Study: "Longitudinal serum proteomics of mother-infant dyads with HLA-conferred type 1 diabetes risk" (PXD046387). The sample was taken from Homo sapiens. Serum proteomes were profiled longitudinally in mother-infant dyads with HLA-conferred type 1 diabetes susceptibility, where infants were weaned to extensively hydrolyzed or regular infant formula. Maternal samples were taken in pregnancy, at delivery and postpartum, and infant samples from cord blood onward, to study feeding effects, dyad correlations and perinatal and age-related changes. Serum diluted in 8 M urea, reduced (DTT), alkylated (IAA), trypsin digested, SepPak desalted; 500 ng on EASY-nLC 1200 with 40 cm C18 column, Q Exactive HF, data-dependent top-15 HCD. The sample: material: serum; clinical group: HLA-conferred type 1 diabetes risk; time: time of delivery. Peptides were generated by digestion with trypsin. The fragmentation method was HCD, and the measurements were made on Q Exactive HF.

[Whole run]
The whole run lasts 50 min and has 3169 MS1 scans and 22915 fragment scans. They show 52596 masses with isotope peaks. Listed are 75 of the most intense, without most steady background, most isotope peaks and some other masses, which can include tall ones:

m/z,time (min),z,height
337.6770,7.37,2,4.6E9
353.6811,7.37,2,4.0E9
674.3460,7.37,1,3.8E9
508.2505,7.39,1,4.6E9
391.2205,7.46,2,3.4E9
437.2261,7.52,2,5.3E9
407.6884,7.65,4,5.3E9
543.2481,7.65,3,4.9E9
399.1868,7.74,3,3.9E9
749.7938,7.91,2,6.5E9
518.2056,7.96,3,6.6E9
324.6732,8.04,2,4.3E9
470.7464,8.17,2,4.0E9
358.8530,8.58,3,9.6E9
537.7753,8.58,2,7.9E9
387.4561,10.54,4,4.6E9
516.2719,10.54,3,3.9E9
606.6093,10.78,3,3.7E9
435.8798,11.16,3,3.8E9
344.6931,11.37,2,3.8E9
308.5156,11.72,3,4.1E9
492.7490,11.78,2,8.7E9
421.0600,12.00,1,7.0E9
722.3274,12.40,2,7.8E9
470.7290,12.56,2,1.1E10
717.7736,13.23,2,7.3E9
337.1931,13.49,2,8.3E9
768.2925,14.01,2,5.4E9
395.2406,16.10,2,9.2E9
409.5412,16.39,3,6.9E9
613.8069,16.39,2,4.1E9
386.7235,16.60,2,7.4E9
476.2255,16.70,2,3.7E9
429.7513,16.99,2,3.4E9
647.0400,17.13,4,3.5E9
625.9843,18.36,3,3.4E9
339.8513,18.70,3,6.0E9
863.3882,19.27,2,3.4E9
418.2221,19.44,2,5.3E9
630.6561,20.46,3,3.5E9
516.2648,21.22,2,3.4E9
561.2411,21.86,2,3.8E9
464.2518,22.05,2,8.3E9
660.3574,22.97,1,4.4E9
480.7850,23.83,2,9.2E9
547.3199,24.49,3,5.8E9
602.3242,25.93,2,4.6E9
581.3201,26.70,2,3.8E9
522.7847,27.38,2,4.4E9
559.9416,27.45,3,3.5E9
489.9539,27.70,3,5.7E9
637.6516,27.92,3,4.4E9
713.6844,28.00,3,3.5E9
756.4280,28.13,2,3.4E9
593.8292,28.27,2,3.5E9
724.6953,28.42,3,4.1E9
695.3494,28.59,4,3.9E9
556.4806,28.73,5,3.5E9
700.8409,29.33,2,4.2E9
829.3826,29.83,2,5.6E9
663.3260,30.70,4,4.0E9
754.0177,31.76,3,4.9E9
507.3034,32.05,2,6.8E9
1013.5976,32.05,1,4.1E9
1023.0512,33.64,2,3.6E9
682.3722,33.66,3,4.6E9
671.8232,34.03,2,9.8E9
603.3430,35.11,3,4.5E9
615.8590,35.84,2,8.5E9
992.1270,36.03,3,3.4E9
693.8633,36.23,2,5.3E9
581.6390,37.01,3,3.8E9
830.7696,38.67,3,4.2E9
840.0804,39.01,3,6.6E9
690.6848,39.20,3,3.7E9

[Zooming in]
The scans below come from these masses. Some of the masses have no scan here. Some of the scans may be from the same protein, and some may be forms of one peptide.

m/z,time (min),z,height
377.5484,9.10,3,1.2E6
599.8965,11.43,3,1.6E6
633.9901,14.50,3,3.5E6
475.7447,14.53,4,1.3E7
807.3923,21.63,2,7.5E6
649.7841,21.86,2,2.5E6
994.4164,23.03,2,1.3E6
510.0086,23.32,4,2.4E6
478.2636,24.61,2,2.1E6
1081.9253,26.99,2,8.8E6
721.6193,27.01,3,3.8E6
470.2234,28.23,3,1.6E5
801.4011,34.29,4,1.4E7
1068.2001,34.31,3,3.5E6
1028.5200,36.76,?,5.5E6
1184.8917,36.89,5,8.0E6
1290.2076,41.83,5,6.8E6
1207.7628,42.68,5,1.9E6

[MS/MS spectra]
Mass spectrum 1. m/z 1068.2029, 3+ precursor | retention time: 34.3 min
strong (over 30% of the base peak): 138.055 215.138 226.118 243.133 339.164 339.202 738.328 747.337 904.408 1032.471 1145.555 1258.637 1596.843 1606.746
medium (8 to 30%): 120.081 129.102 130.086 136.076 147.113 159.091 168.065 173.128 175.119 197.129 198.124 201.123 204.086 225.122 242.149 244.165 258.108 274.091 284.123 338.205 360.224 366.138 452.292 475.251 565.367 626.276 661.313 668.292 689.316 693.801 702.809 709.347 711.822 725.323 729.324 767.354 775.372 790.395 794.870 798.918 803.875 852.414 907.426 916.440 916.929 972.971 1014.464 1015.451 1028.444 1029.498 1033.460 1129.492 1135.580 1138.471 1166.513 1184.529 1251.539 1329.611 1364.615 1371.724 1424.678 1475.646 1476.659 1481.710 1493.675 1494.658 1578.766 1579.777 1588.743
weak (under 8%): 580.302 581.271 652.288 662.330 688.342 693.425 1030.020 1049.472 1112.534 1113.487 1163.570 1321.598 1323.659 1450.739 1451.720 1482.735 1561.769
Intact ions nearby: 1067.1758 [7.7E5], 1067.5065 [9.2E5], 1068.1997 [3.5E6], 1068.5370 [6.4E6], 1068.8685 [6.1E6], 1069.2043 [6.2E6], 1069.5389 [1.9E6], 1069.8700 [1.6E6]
Peak identities: y1 147.11; y3 360.22; y4 475.25; y6 775.37; y7 904.41; y8 1032.47; y9 1145.56; y10 1258.64; y11 1371.72; y13 1596.84; y13++ 798.92; b2 243.13; b6 689.32; b10 1113.49; b11 1184.53; b12 1321.60; b13++ 711.82; b14 1493.68; b14++ 747.34; b15 1606.75; b15++ 803.88; b16++ 852.41; b17++ 916.44; b18++ 972.97; y1-H2O 129.10; y1-NH3 130.09; y8-H2O 1014.46; y8-NH3 1015.45; y12-NH3 1482.74; y13-NH3++ 790.40; b2-H2O 225.12; b3-H2O 338.21; b11-H2O 1166.51; b12-H2O++ 652.29; b13-H2O++ 702.81; b14-H2O 1475.65; b14-H2O++ 738.33; b15-H2O 1588.74; b15-H2O++ 794.87; b17-H2O++ 907.43; a2 215.14; int. LS-CO 173.13; int. PQ-CO 198.12; int. LS 201.12; int. PQ 226.12; int. QL 242.15; int. QE 258.11; int. LPQ 339.20; int. PQLLL 565.37; int. PQLLLQ 693.43; immonium W 159.09; b14-H2O iso1 1476.66
Interpretation: EILSDMETHGAHTALPQLLLQENWDNVK
Estimated confidence: confident
Protein: Pappalysin-1 (PAPPA, Q13219)

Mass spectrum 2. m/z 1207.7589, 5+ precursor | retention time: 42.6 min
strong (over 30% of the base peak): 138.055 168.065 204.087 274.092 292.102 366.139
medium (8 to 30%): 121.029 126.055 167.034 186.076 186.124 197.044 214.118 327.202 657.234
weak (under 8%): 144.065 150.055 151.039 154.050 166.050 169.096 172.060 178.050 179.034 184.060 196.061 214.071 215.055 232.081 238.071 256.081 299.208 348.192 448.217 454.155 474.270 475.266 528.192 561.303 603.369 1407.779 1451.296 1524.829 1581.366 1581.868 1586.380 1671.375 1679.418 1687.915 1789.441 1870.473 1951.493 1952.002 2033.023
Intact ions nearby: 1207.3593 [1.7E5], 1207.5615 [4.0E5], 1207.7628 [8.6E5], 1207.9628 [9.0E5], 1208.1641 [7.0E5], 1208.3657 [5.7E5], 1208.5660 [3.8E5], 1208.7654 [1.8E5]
Peak identities: -
Interpretation: unassigned

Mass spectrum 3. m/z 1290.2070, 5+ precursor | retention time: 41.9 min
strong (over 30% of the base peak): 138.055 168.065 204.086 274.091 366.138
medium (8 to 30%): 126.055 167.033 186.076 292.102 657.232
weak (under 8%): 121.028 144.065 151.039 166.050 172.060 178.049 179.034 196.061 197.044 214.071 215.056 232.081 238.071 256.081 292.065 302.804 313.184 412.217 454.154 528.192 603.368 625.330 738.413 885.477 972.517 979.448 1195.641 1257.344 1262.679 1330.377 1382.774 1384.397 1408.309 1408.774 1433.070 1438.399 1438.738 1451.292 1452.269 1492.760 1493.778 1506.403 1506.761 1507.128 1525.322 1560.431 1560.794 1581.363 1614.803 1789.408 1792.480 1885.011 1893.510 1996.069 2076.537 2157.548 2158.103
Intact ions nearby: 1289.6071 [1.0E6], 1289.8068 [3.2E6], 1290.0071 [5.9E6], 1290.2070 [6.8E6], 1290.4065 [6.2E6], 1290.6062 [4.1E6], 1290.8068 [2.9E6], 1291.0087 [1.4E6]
Peak identities: y5 603.37; b4 412.22; b6 625.33; b7 738.41; b8 885.48; b9 972.52; b13 1382.77; HexNAc fragment 138.06; HexNAc fragment 144.07; HexNAc-2H2O 168.07; HexNAc-H2O 186.08; HexNAc 204.09; HexHexNAc 366.14; Hex2HexNAc 528.19; Y1+++ 1262.68; Y2+++ 1330.38; Y3+++ 1384.40; Y4+++ 1438.40; Y1++ 1893.51; Y4+++ iso1 1438.74
Interpretation: APDKNVIFSPLSISTALAFLSLGAHNTTLTEILK, glycosylated (about 2864 Da of glycan, composition uncertain)
Estimated confidence: fairly confident
Protein: Alpha-1-antichymotrypsin (SERPINA3, P01011)

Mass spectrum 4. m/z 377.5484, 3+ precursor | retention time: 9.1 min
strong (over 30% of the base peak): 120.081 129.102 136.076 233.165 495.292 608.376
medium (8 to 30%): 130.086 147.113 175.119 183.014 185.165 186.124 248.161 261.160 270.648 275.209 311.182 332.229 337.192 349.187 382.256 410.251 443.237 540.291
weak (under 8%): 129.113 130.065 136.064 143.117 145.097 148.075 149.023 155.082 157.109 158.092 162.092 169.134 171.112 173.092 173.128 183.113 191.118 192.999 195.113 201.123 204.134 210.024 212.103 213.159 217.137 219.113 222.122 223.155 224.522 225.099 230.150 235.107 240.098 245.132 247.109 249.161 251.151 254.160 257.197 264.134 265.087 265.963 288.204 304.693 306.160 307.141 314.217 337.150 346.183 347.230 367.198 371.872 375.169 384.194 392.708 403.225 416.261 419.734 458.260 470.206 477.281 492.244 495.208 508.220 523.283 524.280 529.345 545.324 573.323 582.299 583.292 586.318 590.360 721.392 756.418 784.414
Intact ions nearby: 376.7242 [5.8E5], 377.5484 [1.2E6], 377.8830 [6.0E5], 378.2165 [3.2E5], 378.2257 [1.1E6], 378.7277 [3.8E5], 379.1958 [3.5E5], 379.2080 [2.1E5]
Peak identities: y1 147.11; y2 248.16; y3 347.23; y6 721.39; b2 254.16; b3 311.18; b4 410.25; b5 573.32; b7 784.41; b7++ 392.71; y1-H2O 129.10; y1-NH3 130.09; y2-H2O 230.15; y4-NH3 458.26; b7-NH3++ 384.19; a1 129.11; a4 382.26; a5 545.32; a7 756.42; p-NH3+++ 371.87; immonium Y 136.08
Interpretation: RPGVYT(-h2o)QVTK
Estimated confidence: fairly confident
Protein: Factor VII-activating protease (HABP2, Q14520)

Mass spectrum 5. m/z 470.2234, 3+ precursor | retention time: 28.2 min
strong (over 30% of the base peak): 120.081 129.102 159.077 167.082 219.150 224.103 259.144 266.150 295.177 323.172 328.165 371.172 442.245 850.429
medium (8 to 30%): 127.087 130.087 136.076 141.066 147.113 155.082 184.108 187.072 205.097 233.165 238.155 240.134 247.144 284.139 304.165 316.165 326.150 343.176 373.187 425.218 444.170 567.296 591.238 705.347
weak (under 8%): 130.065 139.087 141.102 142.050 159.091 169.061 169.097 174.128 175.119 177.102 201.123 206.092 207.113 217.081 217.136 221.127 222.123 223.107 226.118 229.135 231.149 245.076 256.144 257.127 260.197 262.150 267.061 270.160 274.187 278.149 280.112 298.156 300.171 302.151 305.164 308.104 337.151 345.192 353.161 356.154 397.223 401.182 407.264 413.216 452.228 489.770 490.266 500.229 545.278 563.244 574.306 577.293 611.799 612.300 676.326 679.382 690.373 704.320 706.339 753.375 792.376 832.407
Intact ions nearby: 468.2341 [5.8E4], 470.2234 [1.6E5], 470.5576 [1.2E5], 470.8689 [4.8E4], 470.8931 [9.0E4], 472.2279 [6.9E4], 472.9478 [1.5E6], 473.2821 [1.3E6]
Peak identities: y1 147.11; y2 260.20; y3 407.26; y4 567.30; y5 753.38; y6 850.43; y7++ 489.77; y9++ 611.80; b2 187.07; y1-H2O 129.10; y1-NH3 130.09; y8-H2O++ 545.28; b2-H2O 169.06; a2 159.08; int. PWC(cam) 444.17; int. PWC(cam)F 591.24; int. PWC(cam)FI 704.32; immonium F 120.08; immonium W 159.09; y9++ iso1 612.30
Interpretation: DADEKPWC(cam)FIK
Estimated confidence: confident
Protein: Factor VII-activating protease (HABP2, Q14520)

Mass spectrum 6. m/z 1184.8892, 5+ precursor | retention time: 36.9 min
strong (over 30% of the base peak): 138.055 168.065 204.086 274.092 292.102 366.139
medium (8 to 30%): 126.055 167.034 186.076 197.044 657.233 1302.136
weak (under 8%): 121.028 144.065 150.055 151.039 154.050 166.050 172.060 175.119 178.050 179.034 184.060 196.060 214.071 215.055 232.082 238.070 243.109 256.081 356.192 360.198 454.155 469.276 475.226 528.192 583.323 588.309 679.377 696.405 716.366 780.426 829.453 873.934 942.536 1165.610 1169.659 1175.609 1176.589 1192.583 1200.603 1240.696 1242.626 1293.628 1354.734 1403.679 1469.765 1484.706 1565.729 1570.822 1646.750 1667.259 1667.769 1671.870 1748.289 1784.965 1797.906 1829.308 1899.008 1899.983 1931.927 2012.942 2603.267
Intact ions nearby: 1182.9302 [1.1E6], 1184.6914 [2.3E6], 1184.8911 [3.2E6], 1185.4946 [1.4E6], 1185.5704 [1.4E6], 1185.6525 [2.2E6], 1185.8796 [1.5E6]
Peak identities: -
Interpretation: unidentified

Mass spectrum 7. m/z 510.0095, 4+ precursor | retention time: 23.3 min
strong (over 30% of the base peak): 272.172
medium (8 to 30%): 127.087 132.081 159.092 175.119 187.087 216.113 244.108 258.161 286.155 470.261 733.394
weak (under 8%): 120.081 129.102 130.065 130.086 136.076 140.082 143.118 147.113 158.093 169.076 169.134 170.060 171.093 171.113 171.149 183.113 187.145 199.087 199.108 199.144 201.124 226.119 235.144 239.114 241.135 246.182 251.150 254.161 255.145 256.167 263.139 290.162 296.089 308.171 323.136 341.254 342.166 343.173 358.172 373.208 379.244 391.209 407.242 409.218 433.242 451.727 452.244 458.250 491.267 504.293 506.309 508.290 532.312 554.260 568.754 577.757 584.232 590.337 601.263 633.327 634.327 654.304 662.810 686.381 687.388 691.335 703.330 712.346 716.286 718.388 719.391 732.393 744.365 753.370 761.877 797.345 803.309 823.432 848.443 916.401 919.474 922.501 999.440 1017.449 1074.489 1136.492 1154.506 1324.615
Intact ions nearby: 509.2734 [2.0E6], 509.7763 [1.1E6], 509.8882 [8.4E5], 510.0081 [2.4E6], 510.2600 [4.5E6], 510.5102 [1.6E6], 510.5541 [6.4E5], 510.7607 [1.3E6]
Peak identities: y1 175.12; y2 272.17; y6 744.37; y9 1074.49; b2 244.11; b3 343.17; y1-NH3 158.09; y2-H2O 254.16; y2-NH3 255.15; a2 216.11; int. VVG 256.17; int. GIH 308.17; int. DNK 358.17; int. VGIH 407.24; int. GIHT 409.22; immonium W 159.09
Interpretation: GWVVGIHTISDQDNKDPR
Estimated confidence: fairly confident
Protein: Pappalysin-1 (PAPPA, Q13219)
Probably co-isolated: VWVYPPEK, 2+, precursor 509.27. Ions: y1 147.11; b2 286.16; y3 373.21; y4 470.26; y5 633.33; y6 732.39

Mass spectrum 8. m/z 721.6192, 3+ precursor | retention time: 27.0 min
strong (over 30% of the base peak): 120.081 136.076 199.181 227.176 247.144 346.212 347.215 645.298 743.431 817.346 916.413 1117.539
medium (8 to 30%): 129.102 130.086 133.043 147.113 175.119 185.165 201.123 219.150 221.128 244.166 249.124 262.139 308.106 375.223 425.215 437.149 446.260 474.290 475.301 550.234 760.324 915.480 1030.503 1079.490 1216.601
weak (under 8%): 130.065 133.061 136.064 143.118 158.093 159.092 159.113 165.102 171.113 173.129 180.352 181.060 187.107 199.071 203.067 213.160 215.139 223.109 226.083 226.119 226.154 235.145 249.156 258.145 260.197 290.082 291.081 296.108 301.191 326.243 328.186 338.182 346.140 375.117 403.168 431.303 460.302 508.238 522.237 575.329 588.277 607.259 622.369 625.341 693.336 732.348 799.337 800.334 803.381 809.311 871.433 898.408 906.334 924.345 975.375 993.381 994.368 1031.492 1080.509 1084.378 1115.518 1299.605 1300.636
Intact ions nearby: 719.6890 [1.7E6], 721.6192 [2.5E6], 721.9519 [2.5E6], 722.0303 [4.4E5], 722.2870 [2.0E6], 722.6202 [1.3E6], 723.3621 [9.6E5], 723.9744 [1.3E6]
Peak identities: y1 175.12; y2 338.18; y3 425.22; y4 588.28; y5 645.30; y6 760.32; y7 817.35; y8 916.41; y9 1079.49; b2 308.11; b3 437.15; b4 550.23; b5 607.26; b7 809.31; b8 924.35; b9 1084.38; y1-NH3 158.09; y7-H2O 799.34; y8-H2O 898.41; b8-H2O 906.33; a4 522.24; int. IGS 258.15; int. GSDD 375.12; int. C(cam)EI 403.17; immonium F 120.08; immonium C(cam) 133.04; immonium Y 136.08
Interpretation: FC(cam)EIGSDDC(cam)YVGDGYSYR
Estimated confidence: confident
Protein: Factor VII-activating protease (HABP2, Q14520)

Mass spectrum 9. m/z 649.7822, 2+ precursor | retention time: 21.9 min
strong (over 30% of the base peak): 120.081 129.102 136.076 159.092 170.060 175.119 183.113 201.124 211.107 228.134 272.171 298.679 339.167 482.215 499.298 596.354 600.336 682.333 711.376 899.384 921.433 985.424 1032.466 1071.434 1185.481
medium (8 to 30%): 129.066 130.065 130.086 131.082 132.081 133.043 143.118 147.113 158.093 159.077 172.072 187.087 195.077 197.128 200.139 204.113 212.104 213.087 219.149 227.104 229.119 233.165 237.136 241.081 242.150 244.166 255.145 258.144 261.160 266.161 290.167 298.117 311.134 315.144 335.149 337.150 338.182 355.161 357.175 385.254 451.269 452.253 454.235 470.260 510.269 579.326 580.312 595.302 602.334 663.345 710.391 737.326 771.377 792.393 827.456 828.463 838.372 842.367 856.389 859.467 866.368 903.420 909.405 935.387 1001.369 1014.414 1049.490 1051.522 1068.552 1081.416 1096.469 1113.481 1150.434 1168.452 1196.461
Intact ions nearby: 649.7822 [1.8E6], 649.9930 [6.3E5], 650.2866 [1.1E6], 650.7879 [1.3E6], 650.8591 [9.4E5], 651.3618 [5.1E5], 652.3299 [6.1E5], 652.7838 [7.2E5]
Peak identities: y1 175.12; y2 335.15; y3 482.22; y4 595.30; y5 682.33; y6 842.37; y7 899.38; y8 1014.41; y9 1071.43; y10 1185.48; b2 228.13; y1-NH3 158.09; y10-NH3 1168.45; b2-NH3 211.11; a2 200.14; immonium F 120.08; immonium C(cam) 133.04
Interpretation: INGDGC(cam)SLFC(cam)R
Estimated confidence: confident
Protein: Pappalysin-1 (PAPPA, Q13219)

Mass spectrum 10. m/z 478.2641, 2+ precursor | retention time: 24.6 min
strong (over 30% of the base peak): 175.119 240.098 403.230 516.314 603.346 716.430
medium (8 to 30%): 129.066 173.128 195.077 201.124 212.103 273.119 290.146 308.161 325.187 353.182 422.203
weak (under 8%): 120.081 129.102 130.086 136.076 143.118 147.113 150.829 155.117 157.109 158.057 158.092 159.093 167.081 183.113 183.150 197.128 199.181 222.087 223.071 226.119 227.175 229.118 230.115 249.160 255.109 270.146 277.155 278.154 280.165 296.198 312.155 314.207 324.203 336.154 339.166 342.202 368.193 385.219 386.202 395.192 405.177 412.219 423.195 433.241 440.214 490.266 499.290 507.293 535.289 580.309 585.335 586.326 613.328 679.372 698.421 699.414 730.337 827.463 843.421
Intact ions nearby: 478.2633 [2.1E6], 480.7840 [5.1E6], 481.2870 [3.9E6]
Peak identities: y1 175.12; y2 290.15; y3 403.23; y4 516.31; y5 603.35; y6 716.43; b2 240.10; b3 353.18; b4 440.21; y1-H2O 157.11; y1-NH3 158.09; y2-NH3 273.12; y3-H2O 385.22; y3-NH3 386.20; y4-NH3 499.29; y5-H2O 585.34; y6-H2O 698.42; y7-NH3 827.46; b2-H2O 222.09; b2-NH3 223.07; b3-NH3 336.15; b4-H2O 422.20; b5-H2O 535.29; a2 212.10; a3 325.19; a4 412.22; int. LS-CO 173.13; int. LS-H2O 183.11; int. LL-CO 199.18; int. LS 201.12; int. LL 227.18; int. LD 229.12; int. LSL-H2O 296.20; int. LSL 314.21; int. LLD 342.20
Interpretation: (pyro)-EQLSLLDR
Estimated confidence: leaning
Protein: Alpha-1-antichymotrypsin (SERPINA3, P01011), if the peptide is right

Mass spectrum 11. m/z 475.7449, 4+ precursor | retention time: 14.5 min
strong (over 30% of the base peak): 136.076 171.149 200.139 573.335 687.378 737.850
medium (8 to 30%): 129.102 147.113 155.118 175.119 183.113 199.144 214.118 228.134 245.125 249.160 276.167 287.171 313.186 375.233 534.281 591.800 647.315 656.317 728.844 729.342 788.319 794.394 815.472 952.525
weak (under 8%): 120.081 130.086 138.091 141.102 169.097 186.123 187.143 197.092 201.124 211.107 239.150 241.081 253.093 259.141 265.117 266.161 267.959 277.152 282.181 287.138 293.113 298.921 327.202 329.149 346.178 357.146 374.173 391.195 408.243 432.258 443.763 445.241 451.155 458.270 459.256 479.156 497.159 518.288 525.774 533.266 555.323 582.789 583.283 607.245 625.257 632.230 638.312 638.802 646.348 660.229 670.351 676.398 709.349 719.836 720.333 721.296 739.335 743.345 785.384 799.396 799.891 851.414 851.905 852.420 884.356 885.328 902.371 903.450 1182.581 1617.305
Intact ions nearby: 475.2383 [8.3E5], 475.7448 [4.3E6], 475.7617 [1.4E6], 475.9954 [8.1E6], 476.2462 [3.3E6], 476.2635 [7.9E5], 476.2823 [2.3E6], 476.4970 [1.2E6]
Peak identities: y1 175.12; y2 276.17; y3 375.23; y5 573.34; y5++ 287.17; y6 687.38; y7 815.47; y7++ 408.24; y8 952.53; y9++ 534.28; y10 1182.58; y10++ 591.80; y11++ 656.32; y12++ 737.85; y13++ 794.39; y14++ 851.41; b2 199.14; b3 313.19; y2-NH3 259.14; y4-H2O 458.27; y4-NH3 459.26; y5-H2O 555.32; y6-NH3 670.35; y9-NH3++ 525.77; y10-H2O++ 582.79; y10-NH3++ 583.28; y11-H2O++ 647.32; y12-H2O++ 728.84; y12-NH3++ 729.34; y13-H2O++ 785.38; a2 171.15; int. TV-H2O 183.11; int. VN-CO 186.12; int. NL-CO 200.14; int. TV 201.12; int. VN 214.12; int. NL 228.13; int. LY-CO 249.16; int. DH 253.09; int. YE-CO 265.12; int. HK 266.16; int. LY 277.15; int. YE 293.11; int. VNL 327.20; int. NLY 391.20; int. EDDH 497.16; immonium Y 136.08
Interpretation: VVNLYEDDHKNPTVTR
Estimated confidence: confident
Protein: Pappalysin-1 (PAPPA, Q13219)

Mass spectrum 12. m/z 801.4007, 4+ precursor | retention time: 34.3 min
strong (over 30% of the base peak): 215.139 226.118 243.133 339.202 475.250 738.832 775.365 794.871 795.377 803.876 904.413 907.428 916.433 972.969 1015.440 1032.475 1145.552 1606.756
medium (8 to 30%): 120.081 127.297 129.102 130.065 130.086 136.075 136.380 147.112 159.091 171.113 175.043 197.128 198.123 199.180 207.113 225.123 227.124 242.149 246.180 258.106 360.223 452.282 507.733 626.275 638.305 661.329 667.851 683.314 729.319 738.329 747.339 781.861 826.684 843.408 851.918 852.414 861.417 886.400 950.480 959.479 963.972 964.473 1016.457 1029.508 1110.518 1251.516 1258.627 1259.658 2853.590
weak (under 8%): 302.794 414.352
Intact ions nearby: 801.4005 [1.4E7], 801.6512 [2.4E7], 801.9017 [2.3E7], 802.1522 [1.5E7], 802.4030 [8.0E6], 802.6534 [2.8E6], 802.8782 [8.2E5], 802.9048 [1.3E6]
Same neutral mass as scan 1, in a different charge state and at about the same time. Shared peaks include that scan's y1, y3, y4, y6, y7, y8, y9 and y10.
Peak identities: y1 147.11; y2 246.18; y3 360.22; y4 475.25; y5 661.33; y6 775.37; y7 904.41; y8 1032.48; y9 1145.55; y10 1258.63; b2 243.13; b14++ 747.34; b15 1606.76; b15++ 803.88; b16++ 852.41; b17++ 916.43; b18++ 972.97; b19++ 1029.51; y1-H2O 129.10; y1-NH3 130.09; y7-H2O 886.40; y8-NH3 1015.44; y8-H2O++ 507.73; b2-H2O 225.12; b14-H2O++ 738.33; b15-H2O++ 794.87; b16-H2O++ 843.41; b17-H2O++ 907.43; b18-H2O++ 963.97; b18-NH3++ 964.47; a2 215.14; int. PQ-CO 198.12; int. PQ 226.12; int. QL 242.15; int. QE 258.11; int. LPQ 339.20; int. LPQL 452.28; immonium W 159.09; b15-H2O++ iso1 795.38
Interpretation: EILSDMETHGAHTALPQLLLQENWDNVK
Estimated confidence: confident
Protein: Pappalysin-1 (PAPPA, Q13219)

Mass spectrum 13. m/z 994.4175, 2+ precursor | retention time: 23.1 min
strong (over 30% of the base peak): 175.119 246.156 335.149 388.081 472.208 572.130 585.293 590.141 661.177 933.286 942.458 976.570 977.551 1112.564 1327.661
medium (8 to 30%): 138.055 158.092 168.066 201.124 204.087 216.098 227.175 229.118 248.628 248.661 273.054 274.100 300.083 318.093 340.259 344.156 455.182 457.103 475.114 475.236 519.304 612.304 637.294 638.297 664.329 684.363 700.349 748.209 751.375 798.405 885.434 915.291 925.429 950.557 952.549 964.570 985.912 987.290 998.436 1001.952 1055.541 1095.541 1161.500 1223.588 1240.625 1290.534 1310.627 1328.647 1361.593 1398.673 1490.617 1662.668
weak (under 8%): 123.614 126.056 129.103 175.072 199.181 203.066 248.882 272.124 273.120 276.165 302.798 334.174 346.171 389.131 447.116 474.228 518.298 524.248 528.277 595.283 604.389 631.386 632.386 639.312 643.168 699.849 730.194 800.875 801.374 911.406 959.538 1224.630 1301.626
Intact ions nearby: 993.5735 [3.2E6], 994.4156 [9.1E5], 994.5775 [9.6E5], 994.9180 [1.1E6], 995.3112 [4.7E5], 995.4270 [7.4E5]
Peak identities: y1 175.12; y2 335.15; y3 472.21; y4 585.29; y5 684.36; y6 798.41; y7 885.43; y8 942.46; y9 1055.54; y9++ 528.28; y10 1112.56; y11 1240.63; y12 1327.66; y12++ 664.33; y13++ 699.85; y15++ 800.88; b2 273.05; b3 388.08; b4 475.11; b5 590.14; b6 661.18; b7 748.21; b9 933.29; y1-NH3 158.09; y3-NH3 455.18; y8-NH3 925.43; y10-NH3 1095.54; y11-NH3 1223.59; y11-NH3++ 612.30; y12-NH3 1310.63; b4-H2O 457.10; b5-H2O 572.13; b6-H2O 643.17; b7-H2O 730.19; a4 447.12; int. DS-CO 175.07; int. DS 203.07; int. SQ 216.10; int. SQG 273.12; int. DSD-H2O 300.08; int. DSD 318.09; int. ASQG 344.16; int. DSDA 389.13; y13++ iso1 700.35; y15++ iso1 801.37
Interpretation: C(pyrocam)EDSDASQGLGSNVIHC(cam)R
Estimated confidence: leaning
Protein: Pappalysin-1 (PAPPA, Q13219), if the peptide is right

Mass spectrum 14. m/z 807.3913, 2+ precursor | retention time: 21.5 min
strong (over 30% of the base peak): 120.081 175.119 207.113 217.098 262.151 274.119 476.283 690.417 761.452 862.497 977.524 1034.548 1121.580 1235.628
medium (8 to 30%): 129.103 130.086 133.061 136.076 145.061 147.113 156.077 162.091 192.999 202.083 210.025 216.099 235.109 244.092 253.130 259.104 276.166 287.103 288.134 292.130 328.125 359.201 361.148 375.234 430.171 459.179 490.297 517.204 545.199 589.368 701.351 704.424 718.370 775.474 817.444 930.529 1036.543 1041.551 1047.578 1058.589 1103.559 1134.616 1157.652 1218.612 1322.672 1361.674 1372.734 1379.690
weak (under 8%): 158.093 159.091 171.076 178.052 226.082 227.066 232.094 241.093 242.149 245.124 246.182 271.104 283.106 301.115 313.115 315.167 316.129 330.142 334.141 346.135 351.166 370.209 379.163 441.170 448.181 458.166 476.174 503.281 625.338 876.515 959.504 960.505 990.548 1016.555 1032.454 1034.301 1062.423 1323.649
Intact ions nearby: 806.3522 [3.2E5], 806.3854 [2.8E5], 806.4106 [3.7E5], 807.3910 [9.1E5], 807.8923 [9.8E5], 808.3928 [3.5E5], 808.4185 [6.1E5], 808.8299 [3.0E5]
Peak identities: -
Interpretation: no confident match

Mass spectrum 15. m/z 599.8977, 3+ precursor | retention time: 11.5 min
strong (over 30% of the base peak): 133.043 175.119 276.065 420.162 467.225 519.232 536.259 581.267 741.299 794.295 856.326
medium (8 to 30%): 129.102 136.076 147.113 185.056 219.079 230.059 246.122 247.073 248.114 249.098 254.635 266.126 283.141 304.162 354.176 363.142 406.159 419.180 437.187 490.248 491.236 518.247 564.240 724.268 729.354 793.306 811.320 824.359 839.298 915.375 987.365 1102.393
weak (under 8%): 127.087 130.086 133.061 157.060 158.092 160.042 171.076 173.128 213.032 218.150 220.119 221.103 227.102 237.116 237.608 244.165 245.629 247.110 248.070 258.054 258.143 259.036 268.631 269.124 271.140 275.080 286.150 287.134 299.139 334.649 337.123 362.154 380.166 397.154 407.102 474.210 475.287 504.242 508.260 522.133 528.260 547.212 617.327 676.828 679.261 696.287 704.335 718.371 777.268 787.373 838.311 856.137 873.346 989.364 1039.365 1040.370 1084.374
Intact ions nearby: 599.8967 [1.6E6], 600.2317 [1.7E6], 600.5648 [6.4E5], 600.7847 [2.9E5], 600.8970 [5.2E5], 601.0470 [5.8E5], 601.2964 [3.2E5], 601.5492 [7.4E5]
Peak identities: y1 175.12; y2 304.16; y3 467.23; y4 581.27; y5 741.30; y6 856.33; y7 987.37; y8 1102.39; b2 266.13; b3 380.17; b4 437.19; b5 536.26; b5++ 268.63; b6 696.29; b7 811.32; b7++ 406.16; y1-NH3 158.09; y2-H2O 286.15; y2-NH3 287.13; y4-NH3 564.24; y5-NH3 724.27; y6-H2O 838.31; y6-NH3 839.30; y8-H2O 1084.37; b2-H2O 248.11; b2-NH3 249.10; b3-H2O 362.15; b3-NH3 363.14; b4-H2O 419.18; b4-NH3 420.16; b5-H2O 518.25; b5-NH3 519.23; b6-NH3 679.26; b7-H2O 793.31; b7-NH3 794.30; b7-H2O++ 397.15; b9-H2O 1039.37; b9-NH3 1040.37; a5 508.26; int. DM-CO 219.08; int. DM 247.07; int. C(cam)D-CO 248.07; int. NGV 271.14; int. C(cam)N 275.08; int. C(cam)D 276.07; int. C(cam)DM 407.10; int. C(cam)DMD 522.13; immonium C(cam) 133.04; immonium Y 136.08
Interpretation: QHNGVC(cam)DMDC(cam)NYER
Estimated confidence: confident
Protein: Pappalysin-1 (PAPPA, Q13219)

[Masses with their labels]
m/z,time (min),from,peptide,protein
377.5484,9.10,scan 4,RPGVYT(-h2o)QVTK,HABP2
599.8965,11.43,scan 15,QHNGVC(cam)DMDC(cam)NYER,PAPPA
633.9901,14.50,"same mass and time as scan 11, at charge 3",VVNLYEDDHKNPTVTR,PAPPA
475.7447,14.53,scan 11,VVNLYEDDHKNPTVTR,PAPPA
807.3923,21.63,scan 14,not assigned,-
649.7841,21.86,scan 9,INGDGC(cam)SLFC(cam)R,PAPPA
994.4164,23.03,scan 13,C(pyrocam)EDSDASQGLGSNVIHC(cam)R (uncertain),"PAPPA, if the peptide is right"
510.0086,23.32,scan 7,GWVVGIHTISDQDNKDPR,PAPPA
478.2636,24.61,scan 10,(pyro)-EQLSLLDR (uncertain),"SERPINA3, if the peptide is right"
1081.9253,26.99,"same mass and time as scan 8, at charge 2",FC(cam)EIGSDDC(cam)YVGDGYSYR,HABP2
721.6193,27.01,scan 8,FC(cam)EIGSDDC(cam)YVGDGYSYR,HABP2
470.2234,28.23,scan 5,DADEKPWC(cam)FIK,HABP2
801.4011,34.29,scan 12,EILSDMETHGAHTALPQLLLQENWDNVK,PAPPA
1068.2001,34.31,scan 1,EILSDMETHGAHTALPQLLLQENWDNVK,PAPPA
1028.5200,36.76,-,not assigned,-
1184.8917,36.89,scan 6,not assigned,-
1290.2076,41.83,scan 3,"APDKNVIFSPLSISTALAFLSLGAHNTTLTEILK with an N-glycan of about 2864 Da, composition not settled",SERPINA3
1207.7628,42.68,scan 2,not assigned,-

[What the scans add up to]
- Scans 1, 7, 9, 11, 12 and 15: 5 peptides of Pappalysin-1 (PAPPA, Q13219). These scans cover residues 152-169, 267-294, 357-372, 452-465 and 966-976 of its 1627 residues. Scan 13 may belong here too.
- Scans 4, 5 and 8: 3 peptides of Factor VII-activating protease (HABP2, Q14520). These scans cover residues 186-203, 250-260 and 536-545 of its 560 residues.